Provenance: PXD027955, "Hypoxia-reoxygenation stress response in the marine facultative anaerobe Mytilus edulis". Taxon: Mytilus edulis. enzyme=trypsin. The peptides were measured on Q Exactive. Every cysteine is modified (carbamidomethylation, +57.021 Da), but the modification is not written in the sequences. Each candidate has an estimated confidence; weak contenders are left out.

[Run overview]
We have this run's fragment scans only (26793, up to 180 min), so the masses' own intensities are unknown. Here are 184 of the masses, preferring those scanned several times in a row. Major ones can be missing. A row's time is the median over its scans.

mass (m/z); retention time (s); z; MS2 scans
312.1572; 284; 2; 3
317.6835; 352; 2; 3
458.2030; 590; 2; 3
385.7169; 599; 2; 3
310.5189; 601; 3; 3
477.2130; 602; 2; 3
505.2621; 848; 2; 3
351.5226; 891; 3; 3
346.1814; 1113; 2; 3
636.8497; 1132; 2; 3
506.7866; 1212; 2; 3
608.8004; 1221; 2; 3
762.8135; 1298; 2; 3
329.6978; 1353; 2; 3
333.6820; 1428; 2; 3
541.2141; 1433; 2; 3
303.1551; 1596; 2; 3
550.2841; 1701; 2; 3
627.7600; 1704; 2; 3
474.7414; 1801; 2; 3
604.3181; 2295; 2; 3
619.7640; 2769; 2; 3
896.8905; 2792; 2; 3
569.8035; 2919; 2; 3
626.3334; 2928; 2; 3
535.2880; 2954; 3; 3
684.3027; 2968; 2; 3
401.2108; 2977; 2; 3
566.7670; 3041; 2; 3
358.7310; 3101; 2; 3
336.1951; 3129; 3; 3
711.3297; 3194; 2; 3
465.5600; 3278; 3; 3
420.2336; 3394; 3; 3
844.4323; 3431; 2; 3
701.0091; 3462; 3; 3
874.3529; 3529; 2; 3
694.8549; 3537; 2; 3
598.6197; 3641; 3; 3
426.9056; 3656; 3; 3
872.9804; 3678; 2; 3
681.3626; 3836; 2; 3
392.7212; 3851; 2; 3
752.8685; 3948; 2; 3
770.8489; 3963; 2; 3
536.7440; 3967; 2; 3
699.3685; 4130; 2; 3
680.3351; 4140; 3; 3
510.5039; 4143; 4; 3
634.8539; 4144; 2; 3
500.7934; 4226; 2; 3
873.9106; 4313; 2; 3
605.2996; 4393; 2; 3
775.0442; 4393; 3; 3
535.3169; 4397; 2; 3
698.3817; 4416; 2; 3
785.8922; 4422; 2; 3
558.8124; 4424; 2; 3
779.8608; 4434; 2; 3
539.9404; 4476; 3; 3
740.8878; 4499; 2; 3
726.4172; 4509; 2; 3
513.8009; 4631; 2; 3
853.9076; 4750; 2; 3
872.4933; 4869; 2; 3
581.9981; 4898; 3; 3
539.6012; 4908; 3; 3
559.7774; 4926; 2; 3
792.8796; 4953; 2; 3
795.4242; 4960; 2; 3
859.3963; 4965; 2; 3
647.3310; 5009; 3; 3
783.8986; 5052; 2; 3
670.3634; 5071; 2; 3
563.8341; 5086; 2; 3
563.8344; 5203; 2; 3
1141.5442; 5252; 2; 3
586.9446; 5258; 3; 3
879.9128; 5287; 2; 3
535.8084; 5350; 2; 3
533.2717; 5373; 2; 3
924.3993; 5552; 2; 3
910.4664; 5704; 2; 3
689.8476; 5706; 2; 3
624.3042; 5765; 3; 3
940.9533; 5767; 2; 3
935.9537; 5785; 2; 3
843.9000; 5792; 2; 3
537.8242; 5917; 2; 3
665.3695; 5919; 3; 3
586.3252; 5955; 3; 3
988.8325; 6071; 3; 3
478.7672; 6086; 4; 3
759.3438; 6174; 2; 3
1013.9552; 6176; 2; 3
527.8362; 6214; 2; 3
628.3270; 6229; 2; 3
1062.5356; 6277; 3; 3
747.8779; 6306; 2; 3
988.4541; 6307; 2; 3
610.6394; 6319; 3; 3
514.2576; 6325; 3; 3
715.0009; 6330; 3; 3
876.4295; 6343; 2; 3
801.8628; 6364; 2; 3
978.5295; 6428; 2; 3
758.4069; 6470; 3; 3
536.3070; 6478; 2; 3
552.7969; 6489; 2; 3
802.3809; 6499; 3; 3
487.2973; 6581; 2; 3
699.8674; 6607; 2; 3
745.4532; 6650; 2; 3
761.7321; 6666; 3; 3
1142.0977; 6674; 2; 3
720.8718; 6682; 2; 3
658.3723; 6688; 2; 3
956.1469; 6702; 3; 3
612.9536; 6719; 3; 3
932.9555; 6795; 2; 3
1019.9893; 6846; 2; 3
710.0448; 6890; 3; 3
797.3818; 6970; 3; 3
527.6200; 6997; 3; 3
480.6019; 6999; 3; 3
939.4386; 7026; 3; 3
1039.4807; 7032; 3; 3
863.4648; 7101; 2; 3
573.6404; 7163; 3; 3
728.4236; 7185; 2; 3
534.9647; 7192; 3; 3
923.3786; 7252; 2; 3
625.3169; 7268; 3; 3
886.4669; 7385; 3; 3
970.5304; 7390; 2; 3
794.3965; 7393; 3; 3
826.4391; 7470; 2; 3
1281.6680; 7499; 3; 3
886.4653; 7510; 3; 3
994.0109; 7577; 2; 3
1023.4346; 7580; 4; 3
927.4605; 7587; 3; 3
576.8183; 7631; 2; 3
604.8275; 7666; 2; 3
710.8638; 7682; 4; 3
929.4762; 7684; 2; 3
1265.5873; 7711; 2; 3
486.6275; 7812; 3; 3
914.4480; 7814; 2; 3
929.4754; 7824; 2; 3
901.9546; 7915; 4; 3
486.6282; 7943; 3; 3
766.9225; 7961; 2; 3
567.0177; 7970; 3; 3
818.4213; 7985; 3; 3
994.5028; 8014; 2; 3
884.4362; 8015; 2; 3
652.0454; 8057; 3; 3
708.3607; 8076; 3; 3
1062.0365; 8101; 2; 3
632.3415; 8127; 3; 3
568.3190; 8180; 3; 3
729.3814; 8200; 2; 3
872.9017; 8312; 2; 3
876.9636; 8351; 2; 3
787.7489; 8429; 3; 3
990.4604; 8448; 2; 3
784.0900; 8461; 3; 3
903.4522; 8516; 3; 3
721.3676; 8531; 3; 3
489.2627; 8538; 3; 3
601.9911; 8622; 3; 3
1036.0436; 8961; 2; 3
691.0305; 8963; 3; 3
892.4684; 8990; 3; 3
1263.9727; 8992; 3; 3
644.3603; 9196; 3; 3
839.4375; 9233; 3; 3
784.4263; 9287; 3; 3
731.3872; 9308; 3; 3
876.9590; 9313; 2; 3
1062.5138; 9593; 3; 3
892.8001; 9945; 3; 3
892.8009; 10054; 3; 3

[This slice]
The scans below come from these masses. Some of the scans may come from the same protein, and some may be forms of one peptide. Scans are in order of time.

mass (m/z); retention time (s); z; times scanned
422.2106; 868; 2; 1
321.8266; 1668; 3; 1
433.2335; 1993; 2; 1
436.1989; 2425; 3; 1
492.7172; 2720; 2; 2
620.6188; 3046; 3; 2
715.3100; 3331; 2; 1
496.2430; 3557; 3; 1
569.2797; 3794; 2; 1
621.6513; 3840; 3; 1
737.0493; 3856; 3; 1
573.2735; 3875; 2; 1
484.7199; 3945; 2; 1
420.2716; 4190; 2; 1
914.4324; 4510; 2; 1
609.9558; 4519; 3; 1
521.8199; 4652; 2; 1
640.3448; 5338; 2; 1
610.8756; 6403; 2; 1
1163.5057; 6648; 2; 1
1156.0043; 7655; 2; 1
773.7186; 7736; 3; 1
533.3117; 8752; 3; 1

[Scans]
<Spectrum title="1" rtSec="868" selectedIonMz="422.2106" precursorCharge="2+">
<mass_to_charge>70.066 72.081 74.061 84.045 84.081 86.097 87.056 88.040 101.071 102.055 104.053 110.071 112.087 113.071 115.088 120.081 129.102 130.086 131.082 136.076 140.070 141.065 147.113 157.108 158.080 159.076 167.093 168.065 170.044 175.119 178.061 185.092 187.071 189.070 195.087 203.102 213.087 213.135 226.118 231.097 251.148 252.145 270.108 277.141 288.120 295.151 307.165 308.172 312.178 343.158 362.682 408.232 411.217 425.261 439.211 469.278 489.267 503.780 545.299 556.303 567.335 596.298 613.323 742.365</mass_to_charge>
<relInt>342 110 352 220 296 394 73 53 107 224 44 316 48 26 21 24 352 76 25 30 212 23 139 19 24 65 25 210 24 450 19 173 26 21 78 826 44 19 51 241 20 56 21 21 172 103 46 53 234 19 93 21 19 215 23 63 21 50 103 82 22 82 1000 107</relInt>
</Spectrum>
Peptide candidates: {"TEGMIHR": 0.99}
What each peak is:
| m/z | ion |
|---|---|
| 175.119 | y1 |
| 312.178 | y2 |
| 425.261 | y3 |
| 556.303 | y4 |
| 613.323 | y5 |
| 307.165 | y5^2 |
| 742.365 | y6 |
| 231.097 | b2 |
| 288.120 | b3 |
| 157.108 | y1-H2O |
| 295.151 | y2-NH3 |
| 408.232 | y3-NH3 |
| 596.298 | y5-NH3 |
| 362.682 | y6-H2O^2 |
| 213.087 | b2-H2O |
| 270.108 | b3-H2O |
| 74.061 | a1 |
| 203.102 | a2 |
| 159.076 | internal-EG-CO |
| 187.071 | internal-EG |
| 189.070 | internal-GM |
| 251.148 | internal-IH |
| 439.211 | internal-GMIH |
| 84.045 | immonium E-H2O |
| 86.097 | immonium L/I |
| 102.055 | immonium E |
| 104.053 | immonium M |
| 110.071 | immonium H |
| 112.087 | immonium R-NH3 |

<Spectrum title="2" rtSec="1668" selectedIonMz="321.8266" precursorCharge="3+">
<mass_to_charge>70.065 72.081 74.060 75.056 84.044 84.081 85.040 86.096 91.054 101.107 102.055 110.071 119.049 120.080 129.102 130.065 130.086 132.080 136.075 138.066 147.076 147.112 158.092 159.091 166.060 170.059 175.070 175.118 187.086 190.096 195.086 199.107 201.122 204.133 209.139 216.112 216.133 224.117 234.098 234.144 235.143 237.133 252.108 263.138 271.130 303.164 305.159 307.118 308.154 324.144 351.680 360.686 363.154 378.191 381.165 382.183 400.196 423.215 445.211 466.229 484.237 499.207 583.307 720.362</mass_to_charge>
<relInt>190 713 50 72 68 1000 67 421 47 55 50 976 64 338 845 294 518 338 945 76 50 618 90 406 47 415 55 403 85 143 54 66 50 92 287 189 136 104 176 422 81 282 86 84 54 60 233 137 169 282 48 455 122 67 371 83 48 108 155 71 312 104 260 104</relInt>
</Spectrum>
Peptide candidates: {"GWHVYSSK": 0.99}
What each peak is:
| m/z | ion |
|---|---|
| 147.112 | y1 |
| 74.060 | y1^2 |
| 234.144 | y2 |
| 484.237 | y4 |
| 583.307 | y5 |
| 720.362 | y6 |
| 360.686 | y6^2 |
| 381.165 | b3 |
| 129.102 | y1-H2O |
| 130.086 | y1-NH3 |
| 216.133 | y2-H2O |
| 303.164 | y3-H2O |
| 466.229 | y4-H2O |
| 351.680 | y6-H2O^2 |
| 445.211 | y7-NH3^2 |
| 363.154 | b3-H2O |
| 216.112 | a2 |
| 147.076 | internal-SS-CO |
| 175.070 | internal-SS |
| 209.139 | internal-HV-CO |
| 235.143 | internal-VY-CO |
| 237.133 | internal-HV |
| 263.138 | internal-VY |
| 324.144 | internal-WH |
| 400.196 | internal-HVY |
| 423.215 | internal-WHV |
| 72.081 | immonium V |
| 84.081 | immonium K-NH3 |
| 101.107 | immonium K |
| 110.071 | immonium H |
| 136.075 | immonium Y |
| 159.091 | immonium W |

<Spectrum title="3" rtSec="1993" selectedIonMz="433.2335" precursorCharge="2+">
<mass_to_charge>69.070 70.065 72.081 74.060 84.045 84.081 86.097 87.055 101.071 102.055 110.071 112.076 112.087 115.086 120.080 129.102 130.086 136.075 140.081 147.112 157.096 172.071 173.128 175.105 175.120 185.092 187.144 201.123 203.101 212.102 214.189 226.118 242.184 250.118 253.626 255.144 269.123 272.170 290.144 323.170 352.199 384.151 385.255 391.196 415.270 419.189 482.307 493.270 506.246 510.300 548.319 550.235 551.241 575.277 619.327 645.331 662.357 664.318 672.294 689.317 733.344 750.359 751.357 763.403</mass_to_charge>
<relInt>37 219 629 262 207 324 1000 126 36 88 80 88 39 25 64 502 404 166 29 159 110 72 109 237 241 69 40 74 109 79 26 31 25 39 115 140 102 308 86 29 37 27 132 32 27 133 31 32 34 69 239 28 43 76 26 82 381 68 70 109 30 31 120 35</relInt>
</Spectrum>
Peptide candidates: {"TTNYIPR picked at isotope +1": 0.99}
What each peak is:
| m/z | ion |
|---|---|
| 175.120 | y1 |
| 272.170 | y2 |
| 385.255 | y3 |
| 548.319 | y4 |
| 662.357 | y5 |
| 763.403 | y6 |
| 203.101 | b2 |
| 255.144 | y2-NH3 |
| 645.331 | y5-NH3 |
| 323.170 | y5-NH3^2 |
| 185.092 | b2-H2O |
| 575.277 | b5-H2O |
| 74.060 | a1 |
| 175.105 | a2 |
| 391.196 | internal-NYI |
| 70.065 | immonium P |
| 86.097 | immonium L/I |
| 87.055 | immonium N |
| 112.087 | immonium R-NH3 |
| 136.075 | immonium Y |

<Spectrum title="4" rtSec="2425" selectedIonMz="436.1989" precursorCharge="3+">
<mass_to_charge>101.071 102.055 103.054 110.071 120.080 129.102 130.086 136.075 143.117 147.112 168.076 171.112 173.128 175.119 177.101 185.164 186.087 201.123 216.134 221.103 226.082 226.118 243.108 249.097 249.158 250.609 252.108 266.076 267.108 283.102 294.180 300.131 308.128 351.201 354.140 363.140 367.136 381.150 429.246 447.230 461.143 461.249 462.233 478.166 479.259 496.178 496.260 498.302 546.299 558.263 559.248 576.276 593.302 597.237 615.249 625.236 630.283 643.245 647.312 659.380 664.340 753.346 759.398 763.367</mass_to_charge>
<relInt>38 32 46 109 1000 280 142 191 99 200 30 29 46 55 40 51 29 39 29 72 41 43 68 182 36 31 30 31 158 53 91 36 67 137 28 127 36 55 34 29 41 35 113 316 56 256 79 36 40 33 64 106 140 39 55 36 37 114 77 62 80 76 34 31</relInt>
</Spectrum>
Peptide candidates: unknown

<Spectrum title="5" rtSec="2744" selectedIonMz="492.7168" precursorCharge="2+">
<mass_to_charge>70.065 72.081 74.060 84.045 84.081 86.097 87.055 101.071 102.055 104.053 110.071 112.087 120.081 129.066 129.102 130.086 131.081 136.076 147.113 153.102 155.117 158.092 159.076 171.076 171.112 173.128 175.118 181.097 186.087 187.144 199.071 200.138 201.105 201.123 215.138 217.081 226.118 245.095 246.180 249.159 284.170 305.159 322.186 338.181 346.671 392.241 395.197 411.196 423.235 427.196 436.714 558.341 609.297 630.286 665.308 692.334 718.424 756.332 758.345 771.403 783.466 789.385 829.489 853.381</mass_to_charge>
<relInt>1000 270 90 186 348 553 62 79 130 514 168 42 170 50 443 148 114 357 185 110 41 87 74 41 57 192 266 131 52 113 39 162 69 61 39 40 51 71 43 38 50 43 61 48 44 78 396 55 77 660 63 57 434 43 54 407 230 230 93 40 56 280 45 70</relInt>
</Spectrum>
Peptide candidates: {"MPM(ox)DATFR": 0.99}
What each peak is:
| m/z | ion |
|---|---|
| 175.118 | y1 |
| 322.186 | y2 |
| 423.235 | y3 |
| 609.297 | y5 |
| 756.332 | y6 |
| 853.381 | y7 |
| 427.196 | y7^2 |
| 158.092 | y1-NH3 |
| 692.334 | y6-CH4SO |
| 789.385 | y7-CH4SO |
| 395.197 | y7-CH4SO^2 |
| 201.105 | a2 |
| 70.065 | immonium P |
| 74.060 | immonium T |
| 104.053 | immonium M |
| 112.087 | immonium R-NH3 |
| 120.081 | immonium F |

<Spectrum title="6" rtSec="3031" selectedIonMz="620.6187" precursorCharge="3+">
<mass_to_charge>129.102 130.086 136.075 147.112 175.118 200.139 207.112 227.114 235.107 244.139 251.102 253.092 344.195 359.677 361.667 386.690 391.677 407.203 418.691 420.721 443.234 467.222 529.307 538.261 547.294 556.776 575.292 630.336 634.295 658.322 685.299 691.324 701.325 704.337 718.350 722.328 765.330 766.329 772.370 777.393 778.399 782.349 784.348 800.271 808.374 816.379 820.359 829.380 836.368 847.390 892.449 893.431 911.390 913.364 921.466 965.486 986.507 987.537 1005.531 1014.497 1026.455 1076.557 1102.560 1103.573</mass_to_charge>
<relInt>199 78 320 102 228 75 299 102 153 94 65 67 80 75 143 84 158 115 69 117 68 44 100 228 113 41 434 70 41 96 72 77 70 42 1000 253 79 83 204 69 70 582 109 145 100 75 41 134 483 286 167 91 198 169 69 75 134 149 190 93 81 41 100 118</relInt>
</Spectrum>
Peptide candidates: {"SRYPAM(ox)NIEPM(ox)AYER": 0.99}
What each peak is:
| m/z | ion |
|---|---|
| 175.118 | y1 |
| 467.222 | y3 |
| 538.261 | y4 |
| 685.299 | y5 |
| 782.349 | y6 |
| 391.677 | y6^2 |
| 911.390 | y7 |
| 244.139 | b2 |
| 407.203 | b3 |
| 575.292 | b5 |
| 722.328 | b6 |
| 361.667 | b6^2 |
| 836.368 | b7 |
| 418.691 | b7^2 |
| 718.350 | y6-CH4SO |
| 765.330 | y6-NH3 |
| 359.677 | y6-CH4SO^2 |
| 847.390 | y7-CH4SO |
| 227.114 | b2-NH3 |
| 772.370 | b7-CH4SO |
| 1014.497 | b9-CH4SO |
| 547.294 | a5 |
| 808.374 | a7 |
| 136.075 | immonium Y |

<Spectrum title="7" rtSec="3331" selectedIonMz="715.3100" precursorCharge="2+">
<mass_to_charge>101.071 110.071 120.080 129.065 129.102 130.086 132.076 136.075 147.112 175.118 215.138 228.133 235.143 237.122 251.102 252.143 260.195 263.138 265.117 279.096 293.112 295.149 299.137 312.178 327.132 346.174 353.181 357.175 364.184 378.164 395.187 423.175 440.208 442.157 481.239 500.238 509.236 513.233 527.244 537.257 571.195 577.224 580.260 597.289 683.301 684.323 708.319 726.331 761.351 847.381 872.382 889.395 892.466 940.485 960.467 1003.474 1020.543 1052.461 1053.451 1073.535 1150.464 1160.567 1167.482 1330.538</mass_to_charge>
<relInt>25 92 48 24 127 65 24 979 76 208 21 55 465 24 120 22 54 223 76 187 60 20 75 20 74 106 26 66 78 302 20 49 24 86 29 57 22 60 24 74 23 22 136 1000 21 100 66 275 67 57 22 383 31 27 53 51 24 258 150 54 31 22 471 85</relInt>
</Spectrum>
Peptide candidates: {"VYDYYEPGMHR": 0.90}
What each peak is:
| m/z | ion |
|---|---|
| 175.118 | y1 |
| 312.178 | y2 |
| 500.238 | y4 |
| 597.289 | y5 |
| 726.331 | y6 |
| 889.395 | y7 |
| 1052.461 | y8 |
| 1167.482 | y9 |
| 1330.538 | y10 |
| 263.138 | b2 |
| 378.164 | b3 |
| 295.149 | y2-NH3 |
| 580.260 | y5-NH3 |
| 708.319 | y6-H2O |
| 1150.464 | y9-NH3 |
| 235.143 | a2 |
| 251.102 | internal-YD-CO |
| 265.117 | internal-YE-CO |
| 279.096 | internal-YD |
| 293.112 | internal-YE |
| 299.137 | internal-YY-CO |
| 327.132 | internal-YY |
| 442.157 | internal-YDY |
| 110.071 | immonium H |
| 136.075 | immonium Y |

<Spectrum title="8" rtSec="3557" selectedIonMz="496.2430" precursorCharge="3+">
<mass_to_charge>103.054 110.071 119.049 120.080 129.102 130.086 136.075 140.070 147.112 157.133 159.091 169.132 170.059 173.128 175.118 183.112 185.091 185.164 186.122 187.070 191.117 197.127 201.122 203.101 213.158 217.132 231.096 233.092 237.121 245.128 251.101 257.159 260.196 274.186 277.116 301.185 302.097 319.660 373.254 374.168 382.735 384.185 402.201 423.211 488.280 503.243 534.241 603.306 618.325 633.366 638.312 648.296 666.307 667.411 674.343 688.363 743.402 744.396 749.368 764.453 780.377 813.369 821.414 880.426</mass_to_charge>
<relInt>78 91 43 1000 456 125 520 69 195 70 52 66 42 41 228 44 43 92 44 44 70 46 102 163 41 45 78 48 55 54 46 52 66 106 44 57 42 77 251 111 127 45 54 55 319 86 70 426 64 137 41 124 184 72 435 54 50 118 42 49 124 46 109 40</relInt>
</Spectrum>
Peptide candidates: {"SGKETYFADDVVR": 0.99}
What each peak is:
| m/z | ion |
|---|---|
| 175.118 | y1 |
| 274.186 | y2 |
| 373.254 | y3 |
| 488.280 | y4 |
| 603.306 | y5 |
| 674.343 | y6 |
| 821.414 | y7 |
| 402.201 | b4 |
| 503.243 | b5 |
| 666.307 | b6 |
| 813.369 | b7 |
| 257.159 | y2-NH3 |
| 384.185 | b4-H2O |
| 648.296 | b6-H2O |
| 638.312 | a6 |
| 186.122 | internal-GK |
| 187.070 | internal-AD |
| 203.101 | internal-ET-CO |
| 231.096 | internal-ET |
| 302.097 | internal-ADD |
| 120.080 | immonium F |
| 136.075 | immonium Y |

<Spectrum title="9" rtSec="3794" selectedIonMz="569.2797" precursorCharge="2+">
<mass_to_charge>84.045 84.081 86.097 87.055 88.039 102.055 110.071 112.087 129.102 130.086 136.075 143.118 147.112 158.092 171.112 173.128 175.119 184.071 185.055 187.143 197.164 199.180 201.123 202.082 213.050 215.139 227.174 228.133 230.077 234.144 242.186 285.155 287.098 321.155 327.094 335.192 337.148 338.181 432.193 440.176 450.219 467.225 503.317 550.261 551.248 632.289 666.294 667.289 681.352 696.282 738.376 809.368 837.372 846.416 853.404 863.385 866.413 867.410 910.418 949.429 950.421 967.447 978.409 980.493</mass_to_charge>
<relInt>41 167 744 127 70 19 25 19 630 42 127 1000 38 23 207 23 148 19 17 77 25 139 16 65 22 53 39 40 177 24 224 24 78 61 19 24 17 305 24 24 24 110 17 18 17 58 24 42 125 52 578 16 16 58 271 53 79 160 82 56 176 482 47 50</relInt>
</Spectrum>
Peptide candidates: {"GINDGLTEYR": 0.99}
What each peak is:
| m/z | ion |
|---|---|
| 175.119 | y1 |
| 338.181 | y2 |
| 467.225 | y3 |
| 681.352 | y5 |
| 738.376 | y6 |
| 853.404 | y7 |
| 967.447 | y8 |
| 171.112 | b2 |
| 285.155 | b3 |
| 158.092 | y1-NH3 |
| 321.155 | y2-NH3 |
| 550.261 | y4-H2O |
| 551.248 | y4-NH3 |
| 949.429 | y8-H2O |
| 950.421 | y8-NH3 |
| 440.176 | b5-NH3 |
| 143.118 | a2 |
| 187.143 | internal-LT-CO |
| 202.082 | internal-ND-CO |
| 215.139 | internal-LT |
| 228.133 | internal-IN |
| 230.077 | internal-ND |
| 287.098 | internal-NDG |
| 84.045 | immonium E-H2O |
| 86.097 | immonium L/I |
| 87.055 | immonium N |
| 88.039 | immonium D |
| 102.055 | immonium E |
| 112.087 | immonium R-NH3 |
| 136.075 | immonium Y |

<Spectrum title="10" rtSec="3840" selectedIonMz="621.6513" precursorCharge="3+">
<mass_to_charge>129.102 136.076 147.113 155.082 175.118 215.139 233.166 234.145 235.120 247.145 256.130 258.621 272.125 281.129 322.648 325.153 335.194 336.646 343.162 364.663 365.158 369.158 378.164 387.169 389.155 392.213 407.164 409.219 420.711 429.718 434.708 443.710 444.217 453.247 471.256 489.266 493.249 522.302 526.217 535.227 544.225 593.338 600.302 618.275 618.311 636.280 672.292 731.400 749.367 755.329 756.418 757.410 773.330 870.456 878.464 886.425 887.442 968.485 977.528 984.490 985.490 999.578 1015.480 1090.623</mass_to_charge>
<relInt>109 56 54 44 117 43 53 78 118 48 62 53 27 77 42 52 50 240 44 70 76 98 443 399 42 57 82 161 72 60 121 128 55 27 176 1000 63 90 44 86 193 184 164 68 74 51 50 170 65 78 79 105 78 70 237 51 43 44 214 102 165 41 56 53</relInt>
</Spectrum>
Peptide candidates: {"HPGDHQTIVFLEPGTSK": 0.99}
What each peak is:
| m/z | ion |
|---|---|
| 147.113 | y1 |
| 234.145 | y2 |
| 335.194 | y3 |
| 392.213 | y4 |
| 489.266 | y5 |
| 618.311 | y6 |
| 731.400 | y7 |
| 878.464 | y8 |
| 977.528 | y9 |
| 1090.623 | y10 |
| 235.120 | b2 |
| 407.164 | b4 |
| 544.225 | b5 |
| 672.292 | b6 |
| 336.646 | b6^2 |
| 773.330 | b7 |
| 387.169 | b7^2 |
| 886.425 | b8 |
| 443.710 | b8^2 |
| 985.490 | b9 |
| 493.249 | b9^2 |
| 129.102 | y1-H2O |
| 471.256 | y5-H2O |
| 600.302 | y6-H2O |
| 389.155 | b4-H2O |
| 526.217 | b5-H2O |
| 755.329 | b7-H2O |
| 378.164 | b7-H2O^2 |
| 434.708 | b8-H2O^2 |
| 155.082 | internal-PG |
| 215.139 | internal-TI |
| 247.145 | internal-VF |
| 256.130 | internal-PGT |
| 343.162 | internal-PGTS |
| 535.227 | internal-PGDHQ |

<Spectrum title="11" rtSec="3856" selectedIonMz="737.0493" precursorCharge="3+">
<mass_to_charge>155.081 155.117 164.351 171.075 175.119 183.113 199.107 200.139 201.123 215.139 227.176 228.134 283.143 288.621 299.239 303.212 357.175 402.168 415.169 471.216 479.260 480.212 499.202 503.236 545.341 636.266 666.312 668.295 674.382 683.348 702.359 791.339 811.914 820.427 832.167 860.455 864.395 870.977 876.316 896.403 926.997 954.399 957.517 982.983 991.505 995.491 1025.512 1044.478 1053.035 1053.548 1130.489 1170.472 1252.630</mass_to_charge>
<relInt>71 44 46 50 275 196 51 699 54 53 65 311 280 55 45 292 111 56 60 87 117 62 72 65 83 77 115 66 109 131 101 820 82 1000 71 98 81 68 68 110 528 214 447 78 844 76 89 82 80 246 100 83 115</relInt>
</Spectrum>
Peptide candidates: {"NLENVPGRDEKPWELEKR": 0.99}
What each peak is:
| m/z | ion |
|---|---|
| 175.119 | y1 |
| 303.212 | y2 |
| 545.341 | y4 |
| 674.382 | y5 |
| 860.455 | y6 |
| 957.517 | y7 |
| 479.260 | y7^2 |
| 820.427 | y13^2 |
| 926.997 | y15^2 |
| 991.505 | y16^2 |
| 228.134 | b2 |
| 357.175 | b3 |
| 471.216 | b4 |
| 995.491 | b9 |
| 1252.630 | b11 |
| 811.914 | y13-NH3^2 |
| 982.983 | y16-NH3^2 |
| 200.139 | a2 |
| 155.081 | internal-PG |
| 683.348 | internal-PGRDEK |

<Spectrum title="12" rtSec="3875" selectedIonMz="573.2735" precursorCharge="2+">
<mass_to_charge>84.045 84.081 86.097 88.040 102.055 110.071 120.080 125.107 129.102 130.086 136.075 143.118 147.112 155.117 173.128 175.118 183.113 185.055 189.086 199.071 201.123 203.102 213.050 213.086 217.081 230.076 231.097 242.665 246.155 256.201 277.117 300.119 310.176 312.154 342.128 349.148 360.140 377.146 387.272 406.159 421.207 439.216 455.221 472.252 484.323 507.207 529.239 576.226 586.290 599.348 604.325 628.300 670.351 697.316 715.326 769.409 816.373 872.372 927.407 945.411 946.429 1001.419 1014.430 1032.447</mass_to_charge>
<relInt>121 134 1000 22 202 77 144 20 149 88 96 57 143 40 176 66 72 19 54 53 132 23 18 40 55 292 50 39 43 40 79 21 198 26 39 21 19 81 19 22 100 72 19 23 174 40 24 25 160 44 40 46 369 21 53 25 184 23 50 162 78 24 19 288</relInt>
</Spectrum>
Peptide candidates: {"LSETEFEYK": 0.99}
What each peak is:
| m/z | ion |
|---|---|
| 147.112 | y1 |
| 310.176 | y2 |
| 439.216 | y3 |
| 586.290 | y4 |
| 715.326 | y5 |
| 816.373 | y6 |
| 945.411 | y7 |
| 1032.447 | y8 |
| 201.123 | b2 |
| 129.102 | y1-H2O |
| 130.086 | y1-NH3 |
| 421.207 | y3-H2O |
| 697.316 | y5-H2O |
| 927.407 | y7-H2O |
| 1014.430 | y8-H2O |
| 183.113 | b2-H2O |
| 312.154 | b3-H2O |
| 173.128 | a2 |
| 189.086 | internal-SE-CO |
| 199.071 | internal-SE-H2O |
| 203.102 | internal-ET-CO |
| 213.086 | internal-ET-H2O |
| 217.081 | internal-SE |
| 231.097 | internal-ET |
| 277.117 | internal-EF |
| 342.128 | internal-ETE-H2O |
| 360.140 | internal-ETE |
| 406.159 | internal-EFE |
| 507.207 | internal-ETEF |
| 84.045 | immonium E-H2O |
| 84.081 | immonium K-NH3 |
| 86.097 | immonium L/I |
| 102.055 | immonium E |
| 120.080 | immonium F |
| 136.075 | immonium Y |

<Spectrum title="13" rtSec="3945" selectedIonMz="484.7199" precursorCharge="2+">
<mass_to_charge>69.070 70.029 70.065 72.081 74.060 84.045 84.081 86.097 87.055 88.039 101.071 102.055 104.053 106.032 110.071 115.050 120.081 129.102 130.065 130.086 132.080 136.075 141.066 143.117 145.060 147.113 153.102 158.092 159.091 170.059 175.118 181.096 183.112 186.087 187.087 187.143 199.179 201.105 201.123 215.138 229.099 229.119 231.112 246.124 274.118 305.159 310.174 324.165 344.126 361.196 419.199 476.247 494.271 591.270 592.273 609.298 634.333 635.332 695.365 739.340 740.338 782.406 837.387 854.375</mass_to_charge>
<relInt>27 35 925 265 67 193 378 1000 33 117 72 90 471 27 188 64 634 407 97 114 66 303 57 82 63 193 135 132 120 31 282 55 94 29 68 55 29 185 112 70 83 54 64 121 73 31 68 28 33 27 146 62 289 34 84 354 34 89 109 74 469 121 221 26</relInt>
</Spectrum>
Against scan 5, this peptide measures about 15.99 Da lighter. Recurring here: that scan's y1 and y5. Moved by the same mass, divided by the ion's charge: that scan's y6 to 740.338, y7 to 837.387, y7^2 to 419.199.
Peptide candidates: {"MPMDATFR": 0.99}
What each peak is:
| m/z | ion |
|---|---|
| 175.118 | y1 |
| 494.271 | y4 |
| 609.298 | y5 |
| 740.338 | y6 |
| 837.387 | y7 |
| 419.199 | y7^2 |
| 229.099 | b2 |
| 158.092 | y1-NH3 |
| 592.273 | y5-NH3 |
| 201.105 | a2 |
| 344.126 | internal-PMD |
| 70.065 | immonium P |
| 74.060 | immonium T |
| 88.039 | immonium D |
| 104.053 | immonium M |
| 120.081 | immonium F |

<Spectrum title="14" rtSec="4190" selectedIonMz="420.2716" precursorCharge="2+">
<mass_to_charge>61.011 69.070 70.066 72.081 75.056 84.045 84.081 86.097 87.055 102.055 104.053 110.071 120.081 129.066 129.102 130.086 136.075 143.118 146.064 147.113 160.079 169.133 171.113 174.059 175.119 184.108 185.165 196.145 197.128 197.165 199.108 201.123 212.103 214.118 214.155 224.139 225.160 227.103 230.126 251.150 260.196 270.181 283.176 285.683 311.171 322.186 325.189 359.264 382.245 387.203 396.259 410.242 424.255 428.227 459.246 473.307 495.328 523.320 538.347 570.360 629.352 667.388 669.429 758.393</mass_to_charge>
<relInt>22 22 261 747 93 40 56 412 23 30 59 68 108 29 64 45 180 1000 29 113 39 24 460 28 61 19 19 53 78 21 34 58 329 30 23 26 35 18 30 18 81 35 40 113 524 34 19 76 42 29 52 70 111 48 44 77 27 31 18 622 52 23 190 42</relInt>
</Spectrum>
Peptide candidates: {"GIVPNVLK": 0.99}
What each peak is:
| m/z | ion |
|---|---|
| 147.113 | y1 |
| 260.196 | y2 |
| 359.264 | y3 |
| 473.307 | y4 |
| 570.360 | y5 |
| 285.683 | y5^2 |
| 669.429 | y6 |
| 171.113 | b2 |
| 270.181 | b3 |
| 129.102 | y1-H2O |
| 130.086 | y1-NH3 |
| 143.118 | a2 |
| 169.133 | internal-VP-CO |
| 184.108 | internal-PN-CO |
| 197.128 | internal-VP |
| 212.103 | internal-PN |
| 214.118 | internal-NV |
| 311.171 | internal-VPN |
| 410.242 | internal-VPNV |
| 424.255 | internal-IVPN |
| 70.066 | immonium P |
| 72.081 | immonium V |
| 84.081 | immonium K-NH3 |
| 86.097 | immonium L/I |
| 87.055 | immonium N |

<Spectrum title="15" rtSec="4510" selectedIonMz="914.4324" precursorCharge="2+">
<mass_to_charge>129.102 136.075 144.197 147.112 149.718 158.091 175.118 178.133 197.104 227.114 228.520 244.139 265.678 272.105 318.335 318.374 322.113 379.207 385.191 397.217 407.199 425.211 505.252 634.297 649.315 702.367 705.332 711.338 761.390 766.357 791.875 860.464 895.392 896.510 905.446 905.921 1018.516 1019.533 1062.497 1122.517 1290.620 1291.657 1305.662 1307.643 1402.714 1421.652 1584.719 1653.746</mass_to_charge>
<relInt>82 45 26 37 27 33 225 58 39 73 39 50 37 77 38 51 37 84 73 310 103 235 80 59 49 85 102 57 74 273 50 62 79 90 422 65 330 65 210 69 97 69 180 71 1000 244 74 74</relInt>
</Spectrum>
Against scan 6, this peptide measures about 31.98 Da lighter. Shared peaks include that scan's b2, b3 and y1.
Peptide candidates: {"SRYPAMNIEPMAYER": 0.99}
What each peak is:
| m/z | ion |
|---|---|
| 175.118 | y1 |
| 766.357 | y6 |
| 895.392 | y7 |
| 1122.517 | y9 |
| 1421.652 | y12 |
| 711.338 | y12^2 |
| 1584.719 | y13 |
| 244.139 | b2 |
| 407.199 | b3 |
| 1062.497 | b9 |
| 1290.620 | b11 |
| 1653.746 | b14 |
| 158.091 | y1-NH3 |
| 227.114 | b2-NH3 |
| 379.207 | a3 |
| 905.921 | p-NH3^2 |
| 136.075 | immonium Y |

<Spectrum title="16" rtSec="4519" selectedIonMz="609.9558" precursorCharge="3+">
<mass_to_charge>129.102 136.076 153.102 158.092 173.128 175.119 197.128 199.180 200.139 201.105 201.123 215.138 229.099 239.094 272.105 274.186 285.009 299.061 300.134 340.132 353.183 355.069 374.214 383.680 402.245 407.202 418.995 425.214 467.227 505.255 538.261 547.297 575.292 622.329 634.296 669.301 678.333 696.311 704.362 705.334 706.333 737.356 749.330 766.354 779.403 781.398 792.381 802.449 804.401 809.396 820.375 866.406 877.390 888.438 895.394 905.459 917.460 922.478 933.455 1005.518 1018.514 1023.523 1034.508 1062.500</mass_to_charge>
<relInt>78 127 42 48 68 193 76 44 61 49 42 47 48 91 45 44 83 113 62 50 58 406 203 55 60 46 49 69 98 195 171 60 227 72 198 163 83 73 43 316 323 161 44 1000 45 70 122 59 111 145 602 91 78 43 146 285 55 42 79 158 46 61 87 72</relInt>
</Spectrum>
Same neutral mass as scan 15, in a different charge state and at about the same time. Shared peaks include that scan's b3, b9, y1, y6 and y7.
Peptide candidates: {"SRYPAMNIEPMAYER": 0.99}
What each peak is:
| m/z | ion |
|---|---|
| 175.119 | y1 |
| 467.227 | y3 |
| 538.261 | y4 |
| 669.301 | y5 |
| 766.354 | y6 |
| 383.680 | y6^2 |
| 895.394 | y7 |
| 407.202 | b3 |
| 575.292 | b5 |
| 706.333 | b6 |
| 820.375 | b7 |
| 933.455 | b8 |
| 1062.500 | b9 |
| 158.092 | y1-NH3 |
| 749.330 | y6-NH3 |
| 877.390 | y7-H2O |
| 547.297 | a5 |
| 678.333 | a6 |
| 792.381 | a7 |
| 905.459 | a8 |
| 1034.508 | a9 |
| 201.105 | internal-PM-CO |
| 229.099 | internal-PM |
| 300.134 | internal-PAM |
| 136.076 | immonium Y |

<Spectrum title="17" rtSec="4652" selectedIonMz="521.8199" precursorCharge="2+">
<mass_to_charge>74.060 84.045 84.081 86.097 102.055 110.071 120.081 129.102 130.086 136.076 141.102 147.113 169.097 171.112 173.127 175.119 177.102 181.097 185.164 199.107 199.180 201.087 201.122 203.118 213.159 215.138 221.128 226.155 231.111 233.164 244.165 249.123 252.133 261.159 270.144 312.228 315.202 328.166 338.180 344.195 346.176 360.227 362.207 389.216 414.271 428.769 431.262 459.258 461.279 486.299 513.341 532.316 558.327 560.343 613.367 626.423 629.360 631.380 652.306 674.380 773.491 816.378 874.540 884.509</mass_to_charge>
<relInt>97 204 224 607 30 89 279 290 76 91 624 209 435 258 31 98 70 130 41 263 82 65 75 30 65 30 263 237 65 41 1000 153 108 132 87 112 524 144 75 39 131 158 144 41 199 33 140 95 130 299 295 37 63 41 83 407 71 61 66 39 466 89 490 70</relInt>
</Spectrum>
Peptide candidates: {"APTFLVVAPK": 0.99}
What each peak is:
| m/z | ion |
|---|---|
| 147.113 | y1 |
| 244.165 | y2 |
| 315.202 | y3 |
| 414.271 | y4 |
| 513.341 | y5 |
| 626.423 | y6 |
| 773.491 | y7 |
| 874.540 | y8 |
| 486.299 | y9^2 |
| 169.097 | b2 |
| 270.144 | b3 |
| 629.360 | b6 |
| 129.102 | y1-H2O |
| 130.086 | y1-NH3 |
| 226.155 | y2-H2O |
| 428.769 | y8-H2O^2 |
| 252.133 | b3-H2O |
| 141.102 | a2 |
| 171.112 | internal-VA |
| 181.097 | internal-PT-H2O |
| 185.164 | internal-LV-CO |
| 199.107 | internal-PT |
| 213.159 | internal-LV |
| 221.128 | internal-TF-CO |
| 231.111 | internal-TF-H2O |
| 233.164 | internal-FL-CO |
| 249.123 | internal-TF |
| 261.159 | internal-FL |
| 312.228 | internal-LVV |
| 328.166 | internal-PTF-H2O |
| 344.195 | internal-TFL-H2O |
| 346.176 | internal-PTF |
| 360.227 | internal-FLV |
| 362.207 | internal-TFL |
| 459.258 | internal-PTFL |
| 558.327 | internal-PTFLV |
| 74.060 | immonium T |
| 84.081 | immonium K-NH3 |
| 86.097 | immonium L/I |
| 120.081 | immonium F |

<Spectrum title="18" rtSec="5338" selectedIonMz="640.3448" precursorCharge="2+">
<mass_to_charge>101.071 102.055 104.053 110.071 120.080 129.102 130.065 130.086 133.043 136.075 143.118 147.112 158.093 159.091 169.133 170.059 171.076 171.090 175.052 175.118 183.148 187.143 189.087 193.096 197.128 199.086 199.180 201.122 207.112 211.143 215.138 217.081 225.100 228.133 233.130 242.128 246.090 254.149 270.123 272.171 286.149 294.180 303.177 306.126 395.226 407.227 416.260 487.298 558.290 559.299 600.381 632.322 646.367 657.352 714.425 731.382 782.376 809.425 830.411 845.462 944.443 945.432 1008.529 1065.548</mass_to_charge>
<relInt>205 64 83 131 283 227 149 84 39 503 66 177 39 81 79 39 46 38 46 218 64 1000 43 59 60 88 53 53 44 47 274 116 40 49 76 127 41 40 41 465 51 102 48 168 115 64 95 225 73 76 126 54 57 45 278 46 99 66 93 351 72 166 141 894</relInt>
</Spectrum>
Peptide candidates: {"TLGYMNIALQR": 0.99}
What each peak is:
| m/z | ion |
|---|---|
| 175.118 | y1 |
| 303.177 | y2 |
| 416.260 | y3 |
| 487.298 | y4 |
| 600.381 | y5 |
| 714.425 | y6 |
| 845.462 | y7 |
| 1008.529 | y8 |
| 1065.548 | y9 |
| 215.138 | b2 |
| 158.093 | y1-NH3 |
| 286.149 | y2-NH3 |
| 197.128 | b2-H2O |
| 254.149 | b3-H2O |
| 187.143 | a2 |
| 228.133 | internal-NI |
| 246.090 | internal-MN |
| 101.071 | immonium Q |
| 104.053 | immonium M |
| 136.075 | immonium Y |

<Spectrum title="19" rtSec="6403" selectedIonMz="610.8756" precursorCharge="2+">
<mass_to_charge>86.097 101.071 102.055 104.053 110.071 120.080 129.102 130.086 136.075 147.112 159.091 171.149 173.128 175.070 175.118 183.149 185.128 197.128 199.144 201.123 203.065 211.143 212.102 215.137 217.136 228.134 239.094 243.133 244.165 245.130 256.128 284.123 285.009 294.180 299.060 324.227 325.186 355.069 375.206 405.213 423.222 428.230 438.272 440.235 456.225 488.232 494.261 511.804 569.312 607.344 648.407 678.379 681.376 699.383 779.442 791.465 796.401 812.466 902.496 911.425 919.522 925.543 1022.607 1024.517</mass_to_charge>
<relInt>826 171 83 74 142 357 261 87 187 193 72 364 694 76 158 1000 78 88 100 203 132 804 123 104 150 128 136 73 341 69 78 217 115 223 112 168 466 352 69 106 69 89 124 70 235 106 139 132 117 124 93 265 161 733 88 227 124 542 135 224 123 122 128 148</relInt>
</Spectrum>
Peptide candidates: {"VVPILPNLMPK": 0.99}
What each peak is:
| m/z | ion |
|---|---|
| 147.112 | y1 |
| 244.165 | y2 |
| 375.206 | y3 |
| 699.383 | y6 |
| 812.466 | y7 |
| 925.543 | y8 |
| 1022.607 | y9 |
| 511.804 | y9^2 |
| 199.144 | b2 |
| 129.102 | y1-H2O |
| 130.086 | y1-NH3 |
| 171.149 | a2 |
| 324.227 | internal-PIL |
| 325.186 | internal-LPN |
| 438.272 | internal-ILPN |
| 456.225 | internal-PNLM |
| 648.407 | internal-PILPNL |
| 86.097 | immonium L/I |
| 104.053 | immonium M |
Another precursor seems to contribute: TVELDTFLDDAAVQHR (3+), giving y1 175.118, b2 201.123, y3 440.235, y6 681.376, y7 796.401, y8 911.425, y9 1024.517

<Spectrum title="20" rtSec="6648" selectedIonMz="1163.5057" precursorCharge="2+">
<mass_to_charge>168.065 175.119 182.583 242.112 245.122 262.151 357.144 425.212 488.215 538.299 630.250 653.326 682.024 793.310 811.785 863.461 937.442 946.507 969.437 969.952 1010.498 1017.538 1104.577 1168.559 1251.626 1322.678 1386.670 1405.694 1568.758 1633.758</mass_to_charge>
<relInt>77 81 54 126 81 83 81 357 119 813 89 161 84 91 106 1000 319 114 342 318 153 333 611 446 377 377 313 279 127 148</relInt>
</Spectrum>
Peptide candidates: {"GESDPGSYM(ox)AFSAM(ox)PLDIYSR": 0.99}
What each peak is:
| m/z | ion |
|---|---|
| 175.119 | y1 |
| 262.151 | y2 |
| 425.212 | y3 |
| 538.299 | y4 |
| 653.326 | y5 |
| 863.461 | y7 |
| 1010.498 | y8 |
| 1168.559 | y10 |
| 1386.670 | y12 |
| 969.437 | y17^2 |
| 793.310 | b8 |
| 245.122 | y2-NH3 |
| 1017.538 | y9-CH4SO |
| 1322.678 | y12-CH4SO |
| 937.442 | y17-CH4SO^2 |
| 242.112 | internal-PGS |

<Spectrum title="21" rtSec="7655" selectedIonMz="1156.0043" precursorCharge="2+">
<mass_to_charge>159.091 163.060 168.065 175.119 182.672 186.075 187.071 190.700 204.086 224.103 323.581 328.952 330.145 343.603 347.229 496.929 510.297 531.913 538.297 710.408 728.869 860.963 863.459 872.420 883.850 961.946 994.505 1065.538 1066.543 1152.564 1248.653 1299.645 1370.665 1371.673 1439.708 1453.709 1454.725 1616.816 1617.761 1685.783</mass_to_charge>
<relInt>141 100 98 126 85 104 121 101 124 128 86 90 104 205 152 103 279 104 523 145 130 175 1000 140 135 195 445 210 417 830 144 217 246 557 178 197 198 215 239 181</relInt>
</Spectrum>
Peptide candidates: {"GESDPGSYM(ox)AFSAMPLDIYSR picked at isotope +1": 0.85, "something unlisted": 0.15}
What each peak is:
| m/z | ion |
|---|---|
| 175.119 | y1 |
| 538.297 | y4 |
| 863.459 | y7 |
| 994.505 | y8 |
| 1065.538 | y9 |
| 1152.564 | y10 |
| 1299.645 | y11 |
| 1370.665 | y12 |
| 187.071 | b2 |
| 1453.709 | y13-CH4SO |
| 1066.543 | y9 iso1 |
| 1371.673 | y12 iso1 |

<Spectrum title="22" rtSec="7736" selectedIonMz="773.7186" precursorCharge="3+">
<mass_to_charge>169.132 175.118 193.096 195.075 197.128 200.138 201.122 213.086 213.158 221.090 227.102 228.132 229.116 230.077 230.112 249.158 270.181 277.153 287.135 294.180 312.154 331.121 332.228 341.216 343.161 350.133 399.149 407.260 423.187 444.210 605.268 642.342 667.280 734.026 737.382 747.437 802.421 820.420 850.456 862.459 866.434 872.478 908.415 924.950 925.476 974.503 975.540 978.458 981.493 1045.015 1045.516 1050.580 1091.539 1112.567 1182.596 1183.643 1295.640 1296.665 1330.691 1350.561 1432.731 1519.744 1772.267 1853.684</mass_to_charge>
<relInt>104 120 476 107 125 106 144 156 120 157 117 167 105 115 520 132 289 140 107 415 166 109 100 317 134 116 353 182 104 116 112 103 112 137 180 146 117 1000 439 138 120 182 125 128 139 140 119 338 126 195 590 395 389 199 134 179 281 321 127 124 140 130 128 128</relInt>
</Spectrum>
Peptide candidates: {"TQGALN(deam)DVSHNMSLLTNDLFK": 0.65, "TQGALNDVSHN(deam)MSLLTNDLFK": 0.25}
The doubt is over which residue is modified.
What each peak is (top candidate):
| m/z | ion |
|---|---|
| 294.180 | y2 |
| 407.260 | y3 |
| 737.382 | y6 |
| 850.456 | y7 |
| 1050.580 | y9 |
| 1432.731 | y12 |
| 1519.744 | y13 |
| 924.950 | y16^2 |
| 981.493 | y17^2 |
| 1045.516 | y19^2 |
| 230.112 | b2 |
| 287.135 | b3 |
| 277.153 | y2-NH3 |
| 213.086 | b2-NH3 |
| 331.121 | internal-TND |
| 343.161 | internal-NDL |
| 444.210 | internal-LTND |

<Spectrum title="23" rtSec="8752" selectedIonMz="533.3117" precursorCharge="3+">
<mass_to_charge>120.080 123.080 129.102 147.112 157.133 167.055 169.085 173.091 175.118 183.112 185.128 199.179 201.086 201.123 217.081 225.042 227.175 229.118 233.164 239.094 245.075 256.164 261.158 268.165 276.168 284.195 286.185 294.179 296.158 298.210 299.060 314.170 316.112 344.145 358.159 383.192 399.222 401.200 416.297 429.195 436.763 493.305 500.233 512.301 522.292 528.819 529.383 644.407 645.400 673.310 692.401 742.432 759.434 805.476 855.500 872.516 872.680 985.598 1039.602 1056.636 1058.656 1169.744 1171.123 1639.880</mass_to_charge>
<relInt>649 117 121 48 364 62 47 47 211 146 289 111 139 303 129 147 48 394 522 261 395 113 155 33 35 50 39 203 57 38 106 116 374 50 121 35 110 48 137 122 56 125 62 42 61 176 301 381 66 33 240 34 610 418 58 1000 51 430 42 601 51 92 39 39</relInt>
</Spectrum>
Peptide candidates: {"LDEAIAILDDILKR": 0.99}
What each peak is:
| m/z | ion |
|---|---|
| 175.118 | y1 |
| 416.297 | y3 |
| 529.383 | y4 |
| 644.407 | y5 |
| 759.434 | y6 |
| 872.516 | y7 |
| 436.763 | y7^2 |
| 985.598 | y8 |
| 493.305 | y8^2 |
| 1056.636 | y9 |
| 528.819 | y9^2 |
| 229.118 | b2 |
| 358.159 | b3 |
| 429.195 | b4 |
| 286.185 | y2-NH3 |
| 855.500 | y7-NH3 |
| 1039.602 | y9-NH3 |
| 201.123 | a2 |
| 401.200 | a4 |
| 157.133 | internal-AI-CO |
| 173.091 | internal-EA-CO |
| 185.128 | internal-AI |
| 199.179 | internal-IL-CO |
| 201.086 | internal-EA |
| 217.081 | internal-DE-CO |
| 227.175 | internal-IL |
| 245.075 | internal-DE |
| 256.164 | internal-AIA |
| 296.158 | internal-EAI-H2O |
| 298.210 | internal-IAI |
| 314.170 | internal-EAI |
| 316.112 | internal-DEA |
| 344.145 | internal-LDD |

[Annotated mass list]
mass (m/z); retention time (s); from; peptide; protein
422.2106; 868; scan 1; TEGMIHR; CD109 (A0A8S3PUP2)
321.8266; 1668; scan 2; GWHVYSSK; NDUFB6 (A0A8S3R5L2)
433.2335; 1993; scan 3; TTNYIPR picked at isotope +1; CD109 (A0A8S3PUP2)
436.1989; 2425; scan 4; unassigned; -
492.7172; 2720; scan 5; MPM(ox)DATFR; NDUFB6 (A0A8S3R5L2)
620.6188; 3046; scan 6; SRYPAM(ox)NIEPM(ox)AYER; NDUFB6 (A0A8S3R5L2)
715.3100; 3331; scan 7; VYDYYEPGMHR; CD109 (A0A8S3PUP2)
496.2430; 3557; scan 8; SGKETYFADDVVR; CD109 (A0A8S3PUP2)
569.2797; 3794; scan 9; GINDGLTEYR; CD109 (A0A8S3PUP2)
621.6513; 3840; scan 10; HPGDHQTIVFLEPGTSK; CD109 (A0A8S3PUP2)
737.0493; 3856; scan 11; NLENVPGRDEKPWELEKR; NDUFB6 (A0A8S3R5L2)
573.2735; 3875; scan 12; LSETEFEYK; CD109 (A0A8S3PUP2)
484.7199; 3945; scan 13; MPMDATFR; NDUFB6 (A0A8S3R5L2)
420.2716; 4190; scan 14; GIVPNVLK; NDUFB6 (A0A8S3R5L2)
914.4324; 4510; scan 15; SRYPAMNIEPMAYER; NDUFB6 (A0A8S3R5L2)
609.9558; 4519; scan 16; SRYPAMNIEPMAYER; NDUFB6 (A0A8S3R5L2)
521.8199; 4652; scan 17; APTFLVVAPK; CD109 (A0A8S3PUP2)
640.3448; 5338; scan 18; TLGYMNIALQR; CD109 (A0A8S3PUP2)
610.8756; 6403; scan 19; VVPILPNLMPK; CD109 (A0A8S3PUP2)
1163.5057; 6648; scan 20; GESDPGSYM(ox)AFSAM(ox)PLDIYSR; CD109 (A0A8S3PUP2)
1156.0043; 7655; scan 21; GESDPGSYM(ox)AFSAMPLDIYSR picked at isotope +1; CD109 (A0A8S3PUP2)
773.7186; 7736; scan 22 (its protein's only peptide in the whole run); TQGALN(deam)DVSHNMSLLTNDLFK (site uncertain); Biogenesis of lysosome-related organelles complex 1 subunit 3 (A0A8S3RF41) (rests on one peptide)
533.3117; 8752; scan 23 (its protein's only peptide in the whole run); LDEAIAILDDILKR; C-type lectin domain-containing protein (A0A8S3UW01) (rests on one peptide)

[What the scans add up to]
- Scans 1, 3, 7, 8, 9, 10, 12, 17, 18, 19, 20 and 21: 11 peptides of CD109 (MEDL_2887, A0A8S3PUP2). These scans cover residues 63-72, 186-196, 509-515, 603-633, 655-663, 707-713, 843-859, 1010-1020, 1195-1207 and 1490-1500 of its 1558 residues.
- Scans 2, 5, 6, 11, 13, 14, 15 and 16: 5 peptides of NDUFB6 (MEDL_17043, A0A8S3R5L2). These scans cover residues 5-22, 32-46, 99-106, 122-129 and 153-160 of its 201 residues.